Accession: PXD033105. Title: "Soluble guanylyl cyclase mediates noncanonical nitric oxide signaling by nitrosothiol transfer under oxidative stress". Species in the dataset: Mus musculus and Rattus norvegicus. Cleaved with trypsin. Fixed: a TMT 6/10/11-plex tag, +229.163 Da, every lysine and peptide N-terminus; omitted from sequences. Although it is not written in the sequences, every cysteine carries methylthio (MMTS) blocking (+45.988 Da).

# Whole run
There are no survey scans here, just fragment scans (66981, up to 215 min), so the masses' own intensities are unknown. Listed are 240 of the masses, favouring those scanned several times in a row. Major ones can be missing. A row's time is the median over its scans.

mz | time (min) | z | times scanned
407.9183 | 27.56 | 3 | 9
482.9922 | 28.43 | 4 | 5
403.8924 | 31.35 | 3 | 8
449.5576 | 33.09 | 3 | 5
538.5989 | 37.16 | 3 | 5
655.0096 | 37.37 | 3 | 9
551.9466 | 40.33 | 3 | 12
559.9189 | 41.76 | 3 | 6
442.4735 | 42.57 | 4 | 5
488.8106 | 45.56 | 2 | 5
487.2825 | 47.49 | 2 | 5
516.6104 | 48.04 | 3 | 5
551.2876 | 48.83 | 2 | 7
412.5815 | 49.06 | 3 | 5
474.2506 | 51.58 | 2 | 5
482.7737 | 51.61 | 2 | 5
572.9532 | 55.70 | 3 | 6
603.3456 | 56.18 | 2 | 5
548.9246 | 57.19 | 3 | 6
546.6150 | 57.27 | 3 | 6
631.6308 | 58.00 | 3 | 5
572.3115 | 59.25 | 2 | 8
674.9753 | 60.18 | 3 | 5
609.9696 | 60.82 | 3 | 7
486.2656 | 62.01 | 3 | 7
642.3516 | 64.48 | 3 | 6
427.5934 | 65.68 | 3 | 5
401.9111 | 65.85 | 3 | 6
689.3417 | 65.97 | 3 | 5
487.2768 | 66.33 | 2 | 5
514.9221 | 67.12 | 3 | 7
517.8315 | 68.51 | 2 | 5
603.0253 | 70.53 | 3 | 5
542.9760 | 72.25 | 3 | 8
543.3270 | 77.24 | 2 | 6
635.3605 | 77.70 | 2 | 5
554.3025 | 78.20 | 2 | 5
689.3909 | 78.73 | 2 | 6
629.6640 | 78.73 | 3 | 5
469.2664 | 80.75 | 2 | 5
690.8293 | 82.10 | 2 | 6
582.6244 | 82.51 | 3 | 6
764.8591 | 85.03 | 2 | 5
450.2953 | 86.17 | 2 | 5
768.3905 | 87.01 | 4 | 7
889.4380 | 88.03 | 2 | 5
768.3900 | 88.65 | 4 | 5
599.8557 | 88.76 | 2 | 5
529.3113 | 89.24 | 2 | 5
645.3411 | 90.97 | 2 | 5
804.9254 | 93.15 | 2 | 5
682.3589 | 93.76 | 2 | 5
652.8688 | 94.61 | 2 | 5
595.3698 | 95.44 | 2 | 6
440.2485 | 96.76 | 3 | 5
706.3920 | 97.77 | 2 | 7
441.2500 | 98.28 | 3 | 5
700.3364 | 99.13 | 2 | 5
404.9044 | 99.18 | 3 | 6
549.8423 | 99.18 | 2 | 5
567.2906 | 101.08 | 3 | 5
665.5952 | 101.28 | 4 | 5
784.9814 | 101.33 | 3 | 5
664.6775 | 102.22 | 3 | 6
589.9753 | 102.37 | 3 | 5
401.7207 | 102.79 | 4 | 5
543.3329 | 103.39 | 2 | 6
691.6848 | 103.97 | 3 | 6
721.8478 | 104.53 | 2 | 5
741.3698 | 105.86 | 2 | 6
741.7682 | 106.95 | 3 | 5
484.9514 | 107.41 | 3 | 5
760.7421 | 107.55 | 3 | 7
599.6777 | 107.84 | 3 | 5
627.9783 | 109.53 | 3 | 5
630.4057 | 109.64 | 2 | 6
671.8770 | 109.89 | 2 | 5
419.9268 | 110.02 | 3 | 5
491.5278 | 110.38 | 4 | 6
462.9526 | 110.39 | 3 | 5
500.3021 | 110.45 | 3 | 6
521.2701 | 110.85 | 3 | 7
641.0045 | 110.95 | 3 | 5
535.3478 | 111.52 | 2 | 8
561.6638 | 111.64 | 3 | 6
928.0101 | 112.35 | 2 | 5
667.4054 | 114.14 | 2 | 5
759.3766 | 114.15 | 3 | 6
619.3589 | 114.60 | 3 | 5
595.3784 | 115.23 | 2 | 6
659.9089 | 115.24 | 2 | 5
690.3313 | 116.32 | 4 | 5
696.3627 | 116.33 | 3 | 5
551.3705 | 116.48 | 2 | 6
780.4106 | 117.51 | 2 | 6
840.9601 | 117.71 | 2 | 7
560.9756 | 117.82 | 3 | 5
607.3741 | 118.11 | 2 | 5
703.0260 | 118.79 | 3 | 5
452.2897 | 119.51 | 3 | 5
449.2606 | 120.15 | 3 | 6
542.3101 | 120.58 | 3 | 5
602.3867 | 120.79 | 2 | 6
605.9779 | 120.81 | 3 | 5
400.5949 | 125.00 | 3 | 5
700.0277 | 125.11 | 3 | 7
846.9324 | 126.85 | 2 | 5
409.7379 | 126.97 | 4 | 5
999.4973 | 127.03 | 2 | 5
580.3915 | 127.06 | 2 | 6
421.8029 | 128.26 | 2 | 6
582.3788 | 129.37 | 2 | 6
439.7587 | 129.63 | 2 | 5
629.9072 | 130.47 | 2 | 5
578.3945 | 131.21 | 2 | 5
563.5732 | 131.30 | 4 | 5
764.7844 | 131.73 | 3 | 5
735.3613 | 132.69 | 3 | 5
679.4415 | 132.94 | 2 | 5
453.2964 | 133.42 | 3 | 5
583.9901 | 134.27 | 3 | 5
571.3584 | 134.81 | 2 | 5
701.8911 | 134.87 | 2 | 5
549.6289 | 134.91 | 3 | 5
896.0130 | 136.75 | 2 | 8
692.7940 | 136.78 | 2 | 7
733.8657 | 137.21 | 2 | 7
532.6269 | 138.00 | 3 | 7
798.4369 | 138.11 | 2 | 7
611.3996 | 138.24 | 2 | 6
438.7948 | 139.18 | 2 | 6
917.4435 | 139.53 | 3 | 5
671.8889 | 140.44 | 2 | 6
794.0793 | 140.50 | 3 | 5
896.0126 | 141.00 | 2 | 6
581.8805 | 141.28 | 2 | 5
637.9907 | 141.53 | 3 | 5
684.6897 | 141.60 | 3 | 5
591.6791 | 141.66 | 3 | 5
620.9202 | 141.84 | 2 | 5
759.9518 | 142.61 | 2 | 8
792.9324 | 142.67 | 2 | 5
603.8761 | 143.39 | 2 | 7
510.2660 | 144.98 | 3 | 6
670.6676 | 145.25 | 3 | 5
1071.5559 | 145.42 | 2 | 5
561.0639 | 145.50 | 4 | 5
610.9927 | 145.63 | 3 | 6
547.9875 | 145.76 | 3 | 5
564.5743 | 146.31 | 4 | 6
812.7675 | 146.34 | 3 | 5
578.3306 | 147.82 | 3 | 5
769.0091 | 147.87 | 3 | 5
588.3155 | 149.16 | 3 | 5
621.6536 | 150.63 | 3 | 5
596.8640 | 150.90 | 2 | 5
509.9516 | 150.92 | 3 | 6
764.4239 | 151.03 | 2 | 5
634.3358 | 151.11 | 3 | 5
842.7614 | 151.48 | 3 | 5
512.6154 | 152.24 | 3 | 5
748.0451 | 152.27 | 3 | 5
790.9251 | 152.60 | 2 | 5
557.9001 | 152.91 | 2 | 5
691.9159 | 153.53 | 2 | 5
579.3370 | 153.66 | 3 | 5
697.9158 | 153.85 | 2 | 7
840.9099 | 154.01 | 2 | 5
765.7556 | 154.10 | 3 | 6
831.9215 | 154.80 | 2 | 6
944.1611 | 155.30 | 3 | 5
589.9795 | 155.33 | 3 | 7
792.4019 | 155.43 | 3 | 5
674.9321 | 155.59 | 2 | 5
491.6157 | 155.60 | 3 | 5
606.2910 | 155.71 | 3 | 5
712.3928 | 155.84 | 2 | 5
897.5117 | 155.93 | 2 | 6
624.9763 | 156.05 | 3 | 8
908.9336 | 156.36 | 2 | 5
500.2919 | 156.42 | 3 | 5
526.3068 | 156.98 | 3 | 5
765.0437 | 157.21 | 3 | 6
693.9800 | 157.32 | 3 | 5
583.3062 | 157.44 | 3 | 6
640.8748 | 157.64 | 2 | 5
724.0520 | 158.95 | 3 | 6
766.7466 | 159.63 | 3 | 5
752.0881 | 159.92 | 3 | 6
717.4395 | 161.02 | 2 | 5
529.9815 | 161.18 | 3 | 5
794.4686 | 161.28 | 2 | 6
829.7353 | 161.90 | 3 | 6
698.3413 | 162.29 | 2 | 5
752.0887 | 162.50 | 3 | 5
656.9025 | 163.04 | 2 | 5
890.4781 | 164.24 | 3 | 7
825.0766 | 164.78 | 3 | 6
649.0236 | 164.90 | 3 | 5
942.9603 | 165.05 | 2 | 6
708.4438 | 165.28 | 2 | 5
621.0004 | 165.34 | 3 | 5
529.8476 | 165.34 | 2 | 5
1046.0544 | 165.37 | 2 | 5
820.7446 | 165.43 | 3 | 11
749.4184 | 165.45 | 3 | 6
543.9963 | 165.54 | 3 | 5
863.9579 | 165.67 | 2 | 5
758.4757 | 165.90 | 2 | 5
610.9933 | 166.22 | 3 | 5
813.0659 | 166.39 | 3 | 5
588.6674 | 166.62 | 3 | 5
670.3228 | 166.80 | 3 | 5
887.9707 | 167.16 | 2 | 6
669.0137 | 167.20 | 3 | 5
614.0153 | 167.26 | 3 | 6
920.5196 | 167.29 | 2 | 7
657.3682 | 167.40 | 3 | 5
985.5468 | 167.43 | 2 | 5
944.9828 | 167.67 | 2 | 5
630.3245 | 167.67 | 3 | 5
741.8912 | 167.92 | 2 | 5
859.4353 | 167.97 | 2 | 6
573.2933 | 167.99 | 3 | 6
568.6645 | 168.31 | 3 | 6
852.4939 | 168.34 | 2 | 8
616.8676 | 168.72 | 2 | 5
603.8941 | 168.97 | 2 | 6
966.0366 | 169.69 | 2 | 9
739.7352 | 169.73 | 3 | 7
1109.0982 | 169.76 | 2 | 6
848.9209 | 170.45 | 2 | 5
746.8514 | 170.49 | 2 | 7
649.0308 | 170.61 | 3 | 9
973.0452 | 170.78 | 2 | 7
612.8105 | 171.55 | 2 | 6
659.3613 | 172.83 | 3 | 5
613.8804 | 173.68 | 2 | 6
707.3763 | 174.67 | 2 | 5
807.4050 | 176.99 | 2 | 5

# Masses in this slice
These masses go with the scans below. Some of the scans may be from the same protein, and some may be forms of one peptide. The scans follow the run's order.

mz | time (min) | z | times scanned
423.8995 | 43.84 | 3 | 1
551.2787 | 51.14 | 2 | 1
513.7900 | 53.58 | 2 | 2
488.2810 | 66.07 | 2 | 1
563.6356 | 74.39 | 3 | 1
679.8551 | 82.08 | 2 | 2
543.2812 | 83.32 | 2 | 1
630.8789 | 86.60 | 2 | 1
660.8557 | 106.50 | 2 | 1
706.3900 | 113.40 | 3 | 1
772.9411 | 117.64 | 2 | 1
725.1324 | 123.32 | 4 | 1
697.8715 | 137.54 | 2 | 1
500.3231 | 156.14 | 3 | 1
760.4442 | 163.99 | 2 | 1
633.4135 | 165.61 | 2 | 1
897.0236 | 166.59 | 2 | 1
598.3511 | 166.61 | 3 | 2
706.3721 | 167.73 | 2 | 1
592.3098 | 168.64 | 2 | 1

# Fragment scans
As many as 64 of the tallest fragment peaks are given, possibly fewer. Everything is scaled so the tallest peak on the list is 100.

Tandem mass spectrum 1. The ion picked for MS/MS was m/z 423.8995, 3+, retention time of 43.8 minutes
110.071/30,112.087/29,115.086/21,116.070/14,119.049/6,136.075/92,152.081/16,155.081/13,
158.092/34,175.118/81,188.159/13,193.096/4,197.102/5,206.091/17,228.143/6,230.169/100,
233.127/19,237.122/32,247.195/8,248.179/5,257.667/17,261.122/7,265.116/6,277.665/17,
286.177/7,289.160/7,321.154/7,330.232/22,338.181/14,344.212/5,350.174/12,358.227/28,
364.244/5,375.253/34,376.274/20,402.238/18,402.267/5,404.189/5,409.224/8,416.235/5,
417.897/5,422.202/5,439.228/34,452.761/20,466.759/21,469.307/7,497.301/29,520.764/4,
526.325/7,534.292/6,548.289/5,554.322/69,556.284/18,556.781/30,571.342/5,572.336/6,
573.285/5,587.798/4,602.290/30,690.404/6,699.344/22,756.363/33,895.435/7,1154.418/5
Ion assignments: 112.087 is imm(R-NH3) | 136.075 is imm(Y) | 155.081 is GP internal | 158.092 is y1-NH3 | 175.118 is y1 | 230.169 is intact tag | 233.127 is PY-CO internal | 237.122 is YT-CO internal | 257.667 is b2^2+ | 261.122 is PY internal | 265.116 is YT internal | 277.665 is b3-NH3^2+ | 286.177 is b3^2+ | 321.154 is y2-NH3 | 330.232 is a1 | 338.181 is y2 | 350.174 is y5^2+ | 358.227 is b1 | 416.235 is b5^2+ | 417.897 is prec-H2O^3+ | 422.202 is y3-NH3 | 439.228 is y3 | 466.759 is b6^2+ | 497.301 is b2-NH3 | 548.289 is b7^2+ | 554.322 is b3-NH3 | 602.290 is y4 | 699.344 is y5 | 756.363 is y6 | 895.435 is y7-NH3
Candidate sequences:
- QRGPYTYR - 99%
Protein: Platelet glycoprotein 4 (Cd36, Q07969, Rattus norvegicus)

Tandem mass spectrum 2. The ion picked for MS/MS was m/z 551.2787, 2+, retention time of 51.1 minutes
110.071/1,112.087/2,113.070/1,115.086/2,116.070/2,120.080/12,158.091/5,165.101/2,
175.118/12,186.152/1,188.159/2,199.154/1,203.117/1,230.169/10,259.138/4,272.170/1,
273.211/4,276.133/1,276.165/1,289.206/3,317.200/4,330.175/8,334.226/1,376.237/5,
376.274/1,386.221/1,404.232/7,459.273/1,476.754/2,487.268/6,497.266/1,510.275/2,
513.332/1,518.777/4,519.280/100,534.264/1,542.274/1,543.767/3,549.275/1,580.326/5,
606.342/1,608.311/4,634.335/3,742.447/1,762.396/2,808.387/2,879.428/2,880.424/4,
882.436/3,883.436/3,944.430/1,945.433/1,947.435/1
Ion assignments: 112.087 is imm(R-NH3) | 120.080 is imm(F) | 158.091 is y1-NH3 | 175.118 is y1 | 230.169 is intact tag | 259.138 is y2-NH3 | 276.165 is y2 | 289.206 is a1 | 317.200 is b1 | 376.237 is a2 | 386.221 is b2-H2O | 404.232 is b2 | 487.268 is b3-CH4SO | 519.280 is prec-CH4SO^2+ | 534.264 is y4-NH3 | 542.274 is prec-H2O^2+ | 634.335 is y5-CH4SO | 762.396 is b5-CH4SO | 808.387 is b5-H2O
Candidate sequences:
- SSM[Oxidation]FQTR - 98%
Protein: Platelet glycoprotein 4 (Cd36, Q07969, Rattus norvegicus)

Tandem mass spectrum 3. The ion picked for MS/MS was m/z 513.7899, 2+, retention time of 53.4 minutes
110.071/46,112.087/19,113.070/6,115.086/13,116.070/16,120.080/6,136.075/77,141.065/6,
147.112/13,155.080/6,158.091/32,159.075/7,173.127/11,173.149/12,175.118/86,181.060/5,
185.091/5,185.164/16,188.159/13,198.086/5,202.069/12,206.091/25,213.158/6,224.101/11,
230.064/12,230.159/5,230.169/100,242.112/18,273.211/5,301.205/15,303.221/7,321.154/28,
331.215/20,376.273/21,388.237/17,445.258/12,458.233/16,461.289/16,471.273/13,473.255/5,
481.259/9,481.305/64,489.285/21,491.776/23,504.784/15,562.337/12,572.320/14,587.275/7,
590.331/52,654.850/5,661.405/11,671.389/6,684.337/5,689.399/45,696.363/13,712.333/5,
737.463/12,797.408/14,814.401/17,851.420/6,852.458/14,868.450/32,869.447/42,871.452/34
Ion assignments: 112.087 is imm(R-NH3) | 136.075 is imm(Y) | 158.091 is y1-NH3 | 175.118 is y1 | 230.169 is intact tag | 303.221 is a1 | 321.154 is y2-NH3 | 331.215 is b1 | 388.237 is b2 | 461.289 is a3 | 471.273 is b3-H2O | 489.285 is b3 | 504.784 is prec-H2O^2+ | 562.337 is a4 | 572.320 is b4-H2O | 590.331 is b4 | 661.405 is a5 | 671.389 is b5-H2O | 689.399 is b5 | 696.363 is y6 | 852.458 is b6
Candidate sequences:
- TGTTVYR - 99%
Protein: Platelet glycoprotein 4 (Cd36, Q07969, Rattus norvegicus)

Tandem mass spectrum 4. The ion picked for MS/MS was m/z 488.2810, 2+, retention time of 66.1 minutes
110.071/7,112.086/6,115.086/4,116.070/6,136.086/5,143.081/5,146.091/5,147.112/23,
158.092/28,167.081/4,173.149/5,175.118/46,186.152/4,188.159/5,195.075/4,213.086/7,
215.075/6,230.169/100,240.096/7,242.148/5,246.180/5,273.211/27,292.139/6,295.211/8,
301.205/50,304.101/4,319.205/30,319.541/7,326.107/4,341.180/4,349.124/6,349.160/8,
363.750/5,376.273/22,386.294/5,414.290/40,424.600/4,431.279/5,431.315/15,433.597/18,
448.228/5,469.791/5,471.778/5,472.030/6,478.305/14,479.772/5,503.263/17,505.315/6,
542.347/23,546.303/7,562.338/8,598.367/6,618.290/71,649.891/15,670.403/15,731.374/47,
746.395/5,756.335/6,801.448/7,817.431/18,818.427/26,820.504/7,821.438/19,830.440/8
Ion assignments: no ion series assigned
Candidate sequences: unknown

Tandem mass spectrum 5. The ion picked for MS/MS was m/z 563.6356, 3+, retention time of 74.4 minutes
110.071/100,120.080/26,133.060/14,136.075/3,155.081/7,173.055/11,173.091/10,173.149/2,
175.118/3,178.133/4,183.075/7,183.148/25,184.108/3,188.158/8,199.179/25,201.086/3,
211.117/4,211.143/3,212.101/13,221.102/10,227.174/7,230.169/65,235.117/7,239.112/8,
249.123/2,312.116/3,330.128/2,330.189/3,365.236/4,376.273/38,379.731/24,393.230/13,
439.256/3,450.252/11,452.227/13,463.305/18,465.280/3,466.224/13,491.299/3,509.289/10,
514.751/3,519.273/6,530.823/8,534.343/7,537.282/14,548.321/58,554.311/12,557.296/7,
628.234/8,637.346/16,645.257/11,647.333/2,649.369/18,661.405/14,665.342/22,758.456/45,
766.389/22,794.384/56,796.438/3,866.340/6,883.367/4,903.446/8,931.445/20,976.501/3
Ion assignments: 110.071 is imm(H) | 136.075 is imm(Y) | 173.055 is GD internal | 183.148 is PI-CO internal | 211.143 is PI internal | 230.169 is intact tag | 235.117 is HP internal | 365.236 is a1 | 376.273 is y1 | 379.731 is y5^2+ | 393.230 is b1 | 439.256 is y6-H2O^2+ | 450.252 is b2 | 466.224 is b6^2+ | 491.299 is y2 | 509.289 is a3 | 514.751 is b7^2+ | 519.273 is b3-H2O | 537.282 is b3 | 548.321 is y3 | 637.346 is a4 | 647.333 is b4-H2O | 661.405 is y4 | 665.342 is b4 | 758.456 is y5 | 766.389 is a5 | 794.384 is b5 | 903.446 is a6 | 931.445 is b6
Candidate sequences:
- YGSQEHPIGDK - 99%
Protein: Ras GTPase-activating protein 3 (Rasa3, Q9QYJ2, Rattus norvegicus)

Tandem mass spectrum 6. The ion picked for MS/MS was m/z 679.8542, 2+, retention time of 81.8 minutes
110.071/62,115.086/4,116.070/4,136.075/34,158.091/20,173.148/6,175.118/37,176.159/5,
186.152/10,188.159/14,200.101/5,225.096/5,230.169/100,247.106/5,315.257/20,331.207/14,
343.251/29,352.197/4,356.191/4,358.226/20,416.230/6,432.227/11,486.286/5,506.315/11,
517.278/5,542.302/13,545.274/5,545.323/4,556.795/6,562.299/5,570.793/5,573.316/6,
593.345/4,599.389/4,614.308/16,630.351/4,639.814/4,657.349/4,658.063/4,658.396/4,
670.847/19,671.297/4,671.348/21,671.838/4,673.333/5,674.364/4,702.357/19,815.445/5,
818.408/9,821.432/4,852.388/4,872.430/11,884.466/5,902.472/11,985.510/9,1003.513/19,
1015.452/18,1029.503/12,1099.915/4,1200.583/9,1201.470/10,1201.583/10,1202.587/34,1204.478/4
Ion assignments: 110.071 is imm(H) | 230.169 is intact tag | 356.191 is y3 | 358.226 is b1 | 486.286 is b2 | 545.323 is a3 | 570.793 is b8^2+ | 573.316 is b3 | 614.308 is b9^2+ | 657.349 is y6 | 670.847 is prec-H2O^2+ | 671.348 is prec-NH3^2+ | 674.364 is a4 | 702.357 is b4 | 815.445 is b5 | 884.466 is b6-H2O | 902.472 is b6 | 985.510 is b7-H2O | 1003.513 is b7
Candidate sequences:
- QQSEISTHSI - 99%
Protein: Ras GTPase-activating protein 3 (Rasa3, Q9QYJ2, Rattus norvegicus)

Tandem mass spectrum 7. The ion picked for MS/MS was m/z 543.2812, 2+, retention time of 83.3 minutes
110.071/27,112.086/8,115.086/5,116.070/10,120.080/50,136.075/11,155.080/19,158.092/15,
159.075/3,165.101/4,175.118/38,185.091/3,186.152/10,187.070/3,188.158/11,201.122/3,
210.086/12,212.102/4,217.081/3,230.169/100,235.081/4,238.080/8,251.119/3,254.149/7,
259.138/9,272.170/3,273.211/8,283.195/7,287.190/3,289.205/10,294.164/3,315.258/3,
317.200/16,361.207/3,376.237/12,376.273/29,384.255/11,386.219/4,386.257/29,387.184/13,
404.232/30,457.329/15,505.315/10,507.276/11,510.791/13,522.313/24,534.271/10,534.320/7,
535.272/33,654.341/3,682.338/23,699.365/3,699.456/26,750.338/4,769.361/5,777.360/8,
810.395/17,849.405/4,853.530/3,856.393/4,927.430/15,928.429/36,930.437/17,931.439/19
Compared with scan 2, this peptide measures about 15.99 Da lighter. Shared peaks include that scan's b1, b2 and y1.
Ion assignments: 112.086 is imm(R-NH3) | 120.080 is imm(F) | 158.092 is y1-NH3 | 175.118 is y1 | 230.169 is intact tag | 259.138 is y2-NH3 | 289.205 is a1 | 317.200 is b1 | 376.237 is a2 | 386.219 is b2-H2O | 404.232 is b2 | 507.276 is a3 | 534.271 is prec-H2O^2+ | 535.272 is b3 | 654.341 is a4 | 682.338 is b4 | 769.361 is y6 | 810.395 is b5
Candidate sequences:
- SSMFQTR - 99%
Protein: Platelet glycoprotein 4 (Cd36, Q07969, Rattus norvegicus)

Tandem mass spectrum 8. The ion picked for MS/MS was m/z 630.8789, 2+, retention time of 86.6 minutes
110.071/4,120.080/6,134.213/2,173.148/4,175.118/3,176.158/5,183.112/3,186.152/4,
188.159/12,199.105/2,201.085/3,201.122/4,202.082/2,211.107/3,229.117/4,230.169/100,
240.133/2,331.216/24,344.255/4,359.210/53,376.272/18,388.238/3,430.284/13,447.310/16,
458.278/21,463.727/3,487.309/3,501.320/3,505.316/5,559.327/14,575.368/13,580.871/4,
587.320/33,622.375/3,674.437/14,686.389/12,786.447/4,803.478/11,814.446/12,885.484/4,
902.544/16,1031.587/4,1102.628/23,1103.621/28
Ion assignments: 201.122 is VE-CO internal | 211.107 is VE-H2O internal | 229.117 is VE internal | 230.169 is intact tag | 331.216 is a1 | 359.210 is b1 | 376.272 is y1 | 430.284 is a2 | 447.310 is y2 | 458.278 is b2 | 559.327 is a3 | 575.368 is y3 | 587.320 is b3 | 674.437 is y4 | 686.389 is b4 | 786.447 is y5-NH3 | 803.478 is y5 | 814.446 is b5 | 885.484 is b6 | 902.544 is y6
Candidate sequences:
- EVEVQAK - 99%
Protein: pre-rRNA 2'-O-ribose RNA methyltransferase FTSJ3 (Ftsj3, Q5RJT2, Rattus norvegicus)

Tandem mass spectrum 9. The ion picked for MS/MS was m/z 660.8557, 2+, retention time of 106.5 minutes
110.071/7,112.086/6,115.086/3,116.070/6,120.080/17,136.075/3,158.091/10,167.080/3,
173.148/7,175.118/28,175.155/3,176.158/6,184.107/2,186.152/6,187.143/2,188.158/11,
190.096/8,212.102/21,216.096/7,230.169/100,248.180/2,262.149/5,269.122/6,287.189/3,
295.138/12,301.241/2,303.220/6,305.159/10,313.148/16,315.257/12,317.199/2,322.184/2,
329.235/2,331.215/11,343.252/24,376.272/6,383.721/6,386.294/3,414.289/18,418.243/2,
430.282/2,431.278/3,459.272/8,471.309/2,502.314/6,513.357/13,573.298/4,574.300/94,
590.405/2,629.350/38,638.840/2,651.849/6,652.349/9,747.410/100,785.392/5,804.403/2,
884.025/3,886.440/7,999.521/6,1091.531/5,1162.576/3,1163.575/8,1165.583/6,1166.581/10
Ion assignments: 112.086 is imm(R-NH3) | 120.080 is imm(F) | 158.091 is y1-NH3 | 175.118 is y1 | 184.107 is PN-CO internal | 212.102 is PN internal | 216.096 is NT internal | 230.169 is intact tag | 295.138 is PNT-H2O internal | 303.220 is a1 | 305.159 is y2-NH3 | 313.148 is PNT internal | 322.184 is y2 | 331.215 is b1 | 418.243 is y3-NH3 | 431.278 is a2 | 459.272 is b2 | 573.298 is PNTIF internal | 574.300 is b3 | 651.849 is prec-H2O^2+ | 652.349 is prec-H2O^2+ isotope | 747.410 is y6 | 785.392 is b5 | 886.440 is b6 | 999.521 is b7
Candidate sequences:
- TQDPNTIFR - 99%
Protein: Ras GTPase-activating protein 3 (Rasa3, Q9QYJ2, Rattus norvegicus)

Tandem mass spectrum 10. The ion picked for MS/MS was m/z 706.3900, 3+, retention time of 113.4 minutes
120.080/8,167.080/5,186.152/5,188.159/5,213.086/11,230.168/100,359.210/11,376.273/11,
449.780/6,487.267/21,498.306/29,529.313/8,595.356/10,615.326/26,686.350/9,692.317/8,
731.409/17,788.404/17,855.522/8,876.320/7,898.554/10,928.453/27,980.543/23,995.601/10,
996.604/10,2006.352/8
Ion assignments: 230.168 is intact tag | 359.210 is b1 | 376.273 is y1 | 449.780 is y6^2+ | 487.267 is b2 | 498.306 is y7^2+ | 595.356 is y9^2+ | 615.326 is b3 | 898.554 is y6 | 928.453 is b6 | 995.601 is y7 | 996.604 is y7 isotope
Candidate sequences:
- EQQPTDPPPPPTNLK - 99%
Protein: pre-rRNA 2'-O-ribose RNA methyltransferase FTSJ3 (Ftsj3, Q5RJT2, Rattus norvegicus)

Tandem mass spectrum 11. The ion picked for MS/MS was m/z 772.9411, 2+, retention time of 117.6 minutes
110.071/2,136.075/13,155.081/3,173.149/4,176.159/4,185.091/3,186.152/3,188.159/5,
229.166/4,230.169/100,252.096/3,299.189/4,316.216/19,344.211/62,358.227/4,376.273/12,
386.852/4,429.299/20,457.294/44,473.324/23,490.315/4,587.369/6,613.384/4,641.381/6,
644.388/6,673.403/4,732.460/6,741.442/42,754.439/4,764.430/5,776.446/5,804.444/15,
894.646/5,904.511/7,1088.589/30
Ion assignments: 136.075 is imm(Y) | 155.081 is PG internal | 185.091 is PS internal | 230.169 is intact tag | 316.216 is a1 | 344.211 is b1 | 376.273 is y1 | 429.299 is a2 | 457.294 is b2 | 490.315 is y2 | 587.369 is y3 | 613.384 is a4 | 641.381 is b4 | 644.388 is y4 | 741.442 is y5 | 764.430 is prec-NH3^2+ | 776.446 is a5 | 804.444 is b5 | 904.511 is y6 | 1088.589 is y8
Candidate sequences:
- NLPSYPGPNK - 99%
Protein: Ras GTPase-activating protein 3 (Rasa3, Q9QYJ2, Rattus norvegicus)

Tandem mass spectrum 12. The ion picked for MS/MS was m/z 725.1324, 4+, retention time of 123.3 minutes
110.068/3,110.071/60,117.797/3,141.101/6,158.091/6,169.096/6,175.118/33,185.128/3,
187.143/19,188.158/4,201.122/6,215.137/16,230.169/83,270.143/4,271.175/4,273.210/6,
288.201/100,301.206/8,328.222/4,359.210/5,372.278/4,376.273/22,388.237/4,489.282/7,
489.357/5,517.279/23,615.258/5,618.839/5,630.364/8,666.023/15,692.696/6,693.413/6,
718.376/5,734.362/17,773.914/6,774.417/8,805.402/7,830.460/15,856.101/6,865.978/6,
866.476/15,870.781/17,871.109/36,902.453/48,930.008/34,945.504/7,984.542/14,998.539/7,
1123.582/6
Ion assignments: 110.071 is imm(H) | 141.101 is PA-CO internal | 158.091 is y1-NH3 | 169.096 is PA internal | 175.118 is y1 | 185.128 is LA internal | 201.122 is IS internal | 230.169 is intact tag | 270.143 is PAT internal | 271.175 is y2-NH3 | 273.210 is a1 | 288.201 is y2 | 301.206 is b1 | 388.237 is b2 | 489.282 is a3 | 517.279 is b3 | 615.258 is PATTED internal | 630.364 is b4 | 666.023 is b14^3+ | 734.362 is y6 | 773.914 is b10^2+ | 774.417 is b10^2+ isotope | 805.402 is y7 | 830.460 is b11^2+ | 865.978 is b12^2+ | 870.781 is b20^3+ | 871.109 is b20^3+ isotope | 902.453 is y8 | 930.008 is b13^2+ | 945.504 is b7 | 998.539 is b14^2+
Candidate sequences:
- ASEISIDDKELAQHPATTEDIR - 99%
Protein: pre-rRNA 2'-O-ribose RNA methyltransferase FTSJ3 (Ftsj3, Q5RJT2, Rattus norvegicus)

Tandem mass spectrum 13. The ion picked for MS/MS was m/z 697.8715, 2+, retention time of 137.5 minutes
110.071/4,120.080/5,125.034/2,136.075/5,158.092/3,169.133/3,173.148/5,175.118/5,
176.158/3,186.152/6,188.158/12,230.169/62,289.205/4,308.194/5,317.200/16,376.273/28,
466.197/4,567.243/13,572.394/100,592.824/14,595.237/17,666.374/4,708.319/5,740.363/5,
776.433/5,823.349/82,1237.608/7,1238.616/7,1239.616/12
Ion assignments: 230.169 is intact tag | 289.205 is a1 | 317.200 is b1 | 376.273 is y1 | 466.197 is b2 | 567.243 is a3 | 572.394 is y3 | 595.237 is b3 | 708.319 is b4 | 823.349 is b5
Candidate sequences:
- SCEIDPVK - 99%
Protein: Ras GTPase-activating protein 3 (Rasa3, Q9QYJ2, Rattus norvegicus) (or a close relative)

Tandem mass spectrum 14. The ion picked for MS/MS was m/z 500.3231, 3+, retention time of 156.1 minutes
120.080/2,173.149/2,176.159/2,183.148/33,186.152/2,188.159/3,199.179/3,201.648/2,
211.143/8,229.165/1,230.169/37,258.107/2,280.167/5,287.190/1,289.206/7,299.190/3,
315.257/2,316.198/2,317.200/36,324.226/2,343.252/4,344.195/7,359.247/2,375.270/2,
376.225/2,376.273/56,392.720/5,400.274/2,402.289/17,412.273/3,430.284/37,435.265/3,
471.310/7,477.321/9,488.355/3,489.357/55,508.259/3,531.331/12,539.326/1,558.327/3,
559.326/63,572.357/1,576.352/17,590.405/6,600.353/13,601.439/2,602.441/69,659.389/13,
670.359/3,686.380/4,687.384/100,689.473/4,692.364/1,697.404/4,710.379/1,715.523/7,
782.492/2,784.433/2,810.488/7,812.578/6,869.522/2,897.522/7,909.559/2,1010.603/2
Ion assignments: 183.148 is PI-CO internal | 211.143 is PI internal | 230.169 is intact tag | 258.107 is EQ internal | 289.206 is a1 | 317.200 is b1 | 324.226 is PIL internal | 359.247 is y1-NH3 | 376.273 is y1 | 402.289 is a2 | 412.273 is b2-H2O | 430.284 is b2 | 489.357 is y2 | 531.331 is a3 | 559.326 is b3 | 602.441 is y3 | 659.389 is a4 | 670.359 is b4-NH3 | 687.384 is b4 | 715.523 is y4 | 784.433 is b5 | 812.578 is y5 | 869.522 is a6 | 897.522 is b6 | 1010.603 is b7
Candidate sequences:
- SIEQPILLK - 99%
Protein: Ras GTPase-activating protein 3 (Rasa3, Q9QYJ2, Rattus norvegicus)

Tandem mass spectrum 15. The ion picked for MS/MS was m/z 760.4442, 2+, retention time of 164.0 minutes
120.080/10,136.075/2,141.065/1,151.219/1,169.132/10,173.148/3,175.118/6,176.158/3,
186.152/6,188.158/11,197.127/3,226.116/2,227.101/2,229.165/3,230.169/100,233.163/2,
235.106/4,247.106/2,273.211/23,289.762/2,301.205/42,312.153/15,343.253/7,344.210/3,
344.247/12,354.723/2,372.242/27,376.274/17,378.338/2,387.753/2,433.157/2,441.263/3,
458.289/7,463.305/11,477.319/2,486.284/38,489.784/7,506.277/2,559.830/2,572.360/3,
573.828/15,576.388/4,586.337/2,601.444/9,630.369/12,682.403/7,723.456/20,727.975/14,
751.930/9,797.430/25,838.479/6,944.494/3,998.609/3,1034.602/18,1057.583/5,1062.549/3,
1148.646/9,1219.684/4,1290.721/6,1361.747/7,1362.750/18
Ion assignments: 120.080 is imm(F) | 169.132 is PV-CO internal | 197.127 is PV internal | 230.169 is intact tag | 273.211 is a1 | 301.205 is b1 | 312.153 is PVD internal | 344.247 is a2 | 372.242 is b2 | 376.274 is y1 | 458.289 is a3 | 463.305 is y2 | 486.284 is b3 | 576.388 is y3 | 682.403 is b5 | 723.456 is y4 | 751.930 is prec-NH3^2+ | 797.430 is b6 | 838.479 is y5 | 944.494 is b7 | 1034.602 is y7 | 1057.583 is b8 | 1148.646 is y8 | 1219.684 is y9
Candidate sequences:
- AANPVDFLSK - 99%
Protein: pre-rRNA 2'-O-ribose RNA methyltransferase FTSJ3 (Ftsj3, Q5RJT2, Rattus norvegicus)

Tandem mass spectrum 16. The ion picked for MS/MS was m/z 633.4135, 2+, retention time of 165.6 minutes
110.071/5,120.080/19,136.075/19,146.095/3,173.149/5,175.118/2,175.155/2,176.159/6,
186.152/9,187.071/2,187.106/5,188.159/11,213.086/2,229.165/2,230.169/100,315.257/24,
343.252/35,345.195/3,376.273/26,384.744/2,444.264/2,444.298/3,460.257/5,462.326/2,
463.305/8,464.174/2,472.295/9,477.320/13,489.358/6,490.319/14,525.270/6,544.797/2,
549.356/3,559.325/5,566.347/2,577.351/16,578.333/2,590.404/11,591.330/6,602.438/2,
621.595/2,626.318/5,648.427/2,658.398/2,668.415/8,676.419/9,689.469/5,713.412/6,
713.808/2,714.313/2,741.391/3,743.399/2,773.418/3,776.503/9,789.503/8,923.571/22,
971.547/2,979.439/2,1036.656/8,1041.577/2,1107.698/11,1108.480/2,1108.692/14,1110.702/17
Ion assignments: 120.080 is imm(F) | 230.169 is intact tag | 315.257 is a1 | 343.252 is b1 | 376.273 is y1 | 462.326 is a2 | 477.320 is y2 | 490.319 is b2 | 549.356 is a3 | 577.351 is b3 | 590.404 is y3 | 648.427 is a4 | 676.419 is b4 | 689.469 is y4 | 776.503 is y5 | 789.503 is b5 | 923.571 is y6
Candidate sequences:
- IFSVITK - 99%
Protein: Ras GTPase-activating protein 3 (Rasa3, Q9QYJ2, Rattus norvegicus)

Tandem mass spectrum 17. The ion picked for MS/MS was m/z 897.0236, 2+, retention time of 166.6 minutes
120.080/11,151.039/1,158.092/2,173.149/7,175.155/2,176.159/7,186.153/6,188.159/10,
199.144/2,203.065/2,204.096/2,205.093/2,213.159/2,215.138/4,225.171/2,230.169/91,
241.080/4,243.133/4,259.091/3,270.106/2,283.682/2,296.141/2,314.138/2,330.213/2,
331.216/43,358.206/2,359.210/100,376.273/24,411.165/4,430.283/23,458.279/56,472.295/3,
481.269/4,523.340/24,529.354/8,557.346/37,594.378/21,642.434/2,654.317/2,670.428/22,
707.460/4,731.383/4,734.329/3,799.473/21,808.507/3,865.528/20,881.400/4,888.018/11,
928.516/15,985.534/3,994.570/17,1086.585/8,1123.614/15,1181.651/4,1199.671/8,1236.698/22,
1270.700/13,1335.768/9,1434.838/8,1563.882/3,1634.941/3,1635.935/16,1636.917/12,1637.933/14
Ion assignments: 120.080 is imm(F) | 199.144 is VV internal | 213.159 is VL internal | 215.138 is TI internal | 230.169 is intact tag | 241.080 is EE-H2O internal | 243.133 is LE internal | 259.091 is EE internal | 331.216 is a1 | 359.210 is b1 | 376.273 is y1 | 430.283 is a2 | 458.279 is b2 | 523.340 is y2 | 529.354 is a3 | 557.346 is b3 | 594.378 is y3 | 642.434 is a4 | 670.428 is b4 | 707.460 is y4 | 799.473 is b5 | 808.507 is y5 | 865.528 is y6 | 888.018 is prec-H2O^2+ | 928.516 is b6 | 985.534 is b7 | 994.570 is y7 | 1086.585 is b8 | 1123.614 is y8 | 1181.651 is b9-H2O | 1199.671 is b9 | 1236.698 is y9 | 1270.700 is b10 | 1335.768 is y10 | 1434.838 is y11
Candidate sequences:
- EVVLEEGTIAFK - 99%
Protein: Platelet glycoprotein 4 (Cd36, Q07969, Rattus norvegicus)

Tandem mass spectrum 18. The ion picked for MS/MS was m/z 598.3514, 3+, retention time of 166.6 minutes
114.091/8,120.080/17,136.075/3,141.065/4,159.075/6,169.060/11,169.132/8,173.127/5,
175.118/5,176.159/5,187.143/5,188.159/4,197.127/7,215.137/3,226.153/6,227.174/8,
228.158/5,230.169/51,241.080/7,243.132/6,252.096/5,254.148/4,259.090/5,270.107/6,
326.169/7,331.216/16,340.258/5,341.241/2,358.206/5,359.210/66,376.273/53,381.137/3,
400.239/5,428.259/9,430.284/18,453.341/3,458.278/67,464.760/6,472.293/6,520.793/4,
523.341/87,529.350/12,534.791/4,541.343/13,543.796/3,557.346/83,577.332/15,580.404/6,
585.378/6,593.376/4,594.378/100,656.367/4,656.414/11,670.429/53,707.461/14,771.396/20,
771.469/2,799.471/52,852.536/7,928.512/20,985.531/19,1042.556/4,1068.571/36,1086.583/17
Same neutral mass as scan 17, at another charge and at about the same time. Shared peaks include scan 17's b5, b6, b7, b8, y1, y2, y3 and y4.
Ion assignments: 120.080 is imm(F) | 141.065 is GT-H2O internal | 159.075 is GT internal | 187.143 is TI-CO internal | 197.127 is TI-H2O internal | 215.137 is TI internal | 230.169 is intact tag | 241.080 is EE-H2O internal | 243.132 is LE internal | 259.090 is EE internal | 331.216 is a1 | 359.210 is b1 | 376.273 is y1 | 430.284 is a2 | 458.278 is b2 | 523.341 is y2 | 529.350 is a3 | 557.346 is b3 | 594.378 is y3 | 670.429 is b4 | 707.461 is y4 | 799.471 is b5 | 928.512 is b6 | 985.531 is b7 | 1068.571 is b8-H2O | 1086.583 is b8
Candidate sequences:
- EVVLEEGTIAFK - 99%
Protein: Platelet glycoprotein 4 (Cd36, Q07969, Rattus norvegicus)

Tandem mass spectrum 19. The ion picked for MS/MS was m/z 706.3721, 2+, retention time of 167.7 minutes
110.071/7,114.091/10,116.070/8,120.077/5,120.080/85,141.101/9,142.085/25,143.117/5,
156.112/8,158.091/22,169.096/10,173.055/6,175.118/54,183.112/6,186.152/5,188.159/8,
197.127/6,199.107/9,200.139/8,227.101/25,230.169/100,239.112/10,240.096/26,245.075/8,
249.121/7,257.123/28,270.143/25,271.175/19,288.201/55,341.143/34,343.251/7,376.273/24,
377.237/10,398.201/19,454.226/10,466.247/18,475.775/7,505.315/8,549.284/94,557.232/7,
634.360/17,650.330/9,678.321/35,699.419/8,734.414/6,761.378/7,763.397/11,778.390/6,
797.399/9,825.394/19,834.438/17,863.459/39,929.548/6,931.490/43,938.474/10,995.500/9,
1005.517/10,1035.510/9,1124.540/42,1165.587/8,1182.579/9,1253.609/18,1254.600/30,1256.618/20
Ion assignments: 120.080 is imm(F) | 158.091 is y1-NH3 | 173.055 is GD internal | 175.118 is y1 | 230.169 is intact tag | 245.075 is DE internal | 271.175 is y2-NH3 | 288.201 is y2 | 377.237 is b1 | 549.284 is b3 | 650.330 is a4 | 678.321 is b4 | 734.414 is y6 | 797.399 is a5 | 825.394 is b5 | 863.459 is y7 | 938.474 is b6 | 995.500 is b7 | 1035.510 is y9 | 1124.540 is b8
Candidate sequences:
- FGDEFLGELR - 99%
Protein: Ras GTPase-activating protein 3 (Rasa3, Q9QYJ2, Rattus norvegicus)

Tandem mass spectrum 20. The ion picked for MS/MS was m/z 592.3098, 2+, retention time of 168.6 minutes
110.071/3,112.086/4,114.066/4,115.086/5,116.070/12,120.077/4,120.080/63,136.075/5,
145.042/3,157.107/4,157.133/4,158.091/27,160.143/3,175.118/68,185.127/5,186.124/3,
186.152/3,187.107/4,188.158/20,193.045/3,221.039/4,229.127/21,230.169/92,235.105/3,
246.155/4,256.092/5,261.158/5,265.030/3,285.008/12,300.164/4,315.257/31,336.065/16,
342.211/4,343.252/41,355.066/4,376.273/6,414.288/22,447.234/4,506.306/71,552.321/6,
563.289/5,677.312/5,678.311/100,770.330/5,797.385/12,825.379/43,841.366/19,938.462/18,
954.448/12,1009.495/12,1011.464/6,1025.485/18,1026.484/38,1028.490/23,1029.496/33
Ion assignments: 112.086 is imm(R-NH3) | 120.080 is imm(F) | 157.107 is y1-H2O | 157.133 is LA-CO internal | 158.091 is y1-NH3 | 175.118 is y1 | 185.127 is LA internal | 193.045 is AC-CO internal | 221.039 is AC internal | 229.127 is y2-NH3 | 230.169 is intact tag | 246.155 is y2 | 261.158 is FL internal | 265.030 is CD internal | 315.257 is a1 | 336.065 is ACD internal | 342.211 is y3-NH3 | 343.252 is b1 | 414.288 is b2 | 506.306 is y4 | 563.289 is b3 | 678.311 is b4 | 770.330 is y6 | 797.385 is a5 | 825.379 is b5 | 841.366 is y7 | 938.462 is b6 | 1009.495 is b7
Candidate sequences:
- LACDFLAR - 99%
Protein: pre-rRNA 2'-O-ribose RNA methyltransferase FTSJ3 (Ftsj3, Q5RJT2, Rattus norvegicus)

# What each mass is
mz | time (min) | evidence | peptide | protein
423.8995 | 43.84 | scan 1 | QRGPYTYR | Cd36
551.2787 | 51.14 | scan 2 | SSM[Oxidation]FQTR | Cd36
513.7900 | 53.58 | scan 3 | TGTTVYR | Cd36
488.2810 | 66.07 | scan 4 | unassigned | -
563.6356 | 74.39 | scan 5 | YGSQEHPIGDK | Rasa3
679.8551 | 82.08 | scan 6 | QQSEISTHSI | Rasa3
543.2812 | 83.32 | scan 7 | SSMFQTR | Cd36
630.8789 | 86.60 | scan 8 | EVEVQAK | Ftsj3
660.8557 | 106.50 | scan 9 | TQDPNTIFR | Rasa3
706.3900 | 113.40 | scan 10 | EQQPTDPPPPPTNLK | Ftsj3
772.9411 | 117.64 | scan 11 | NLPSYPGPNK | Rasa3
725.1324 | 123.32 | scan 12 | ASEISIDDKELAQHPATTEDIR | Ftsj3
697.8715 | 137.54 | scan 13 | SCEIDPVK | Rasa3 (or a close relative)
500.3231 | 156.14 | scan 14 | SIEQPILLK | Rasa3
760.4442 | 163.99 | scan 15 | AANPVDFLSK | Ftsj3
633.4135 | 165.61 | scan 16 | IFSVITK | Rasa3
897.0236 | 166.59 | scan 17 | EVVLEEGTIAFK | Cd36
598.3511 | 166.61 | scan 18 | EVVLEEGTIAFK | Cd36
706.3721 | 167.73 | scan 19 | FGDEFLGELR | Rasa3
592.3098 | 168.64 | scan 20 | LACDFLAR | Ftsj3

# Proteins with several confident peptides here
- Scans 1, 2, 3, 7, 17 and 18: 4 peptides of Platelet glycoprotein 4 (Cd36, Q07969, Rattus norvegicus). These scans cover residues 41-52, 57-63, 87-94 and 167-173 of its 472 residues.
- Scans 5, 6, 9, 11, 13, 14, 16 and 19: 8 peptides of Ras GTPase-activating protein 3 (Rasa3, Q9QYJ2, Rattus norvegicus). These scans cover residues 23-32, 238-247, 363-371, 409-416, 437-443, 571-579, 807-817 and 825-834 of its 834 residues. 1 of the peptides could also come from a close relative.
- Scans 8, 10, 12, 15 and 20: 5 peptides of pre-rRNA 2'-O-ribose RNA methyltransferase FTSJ3 (Ftsj3, Q5RJT2, Rattus norvegicus). These scans cover residues 143-150, 219-225, 260-291 and 556-570 of its 829 residues.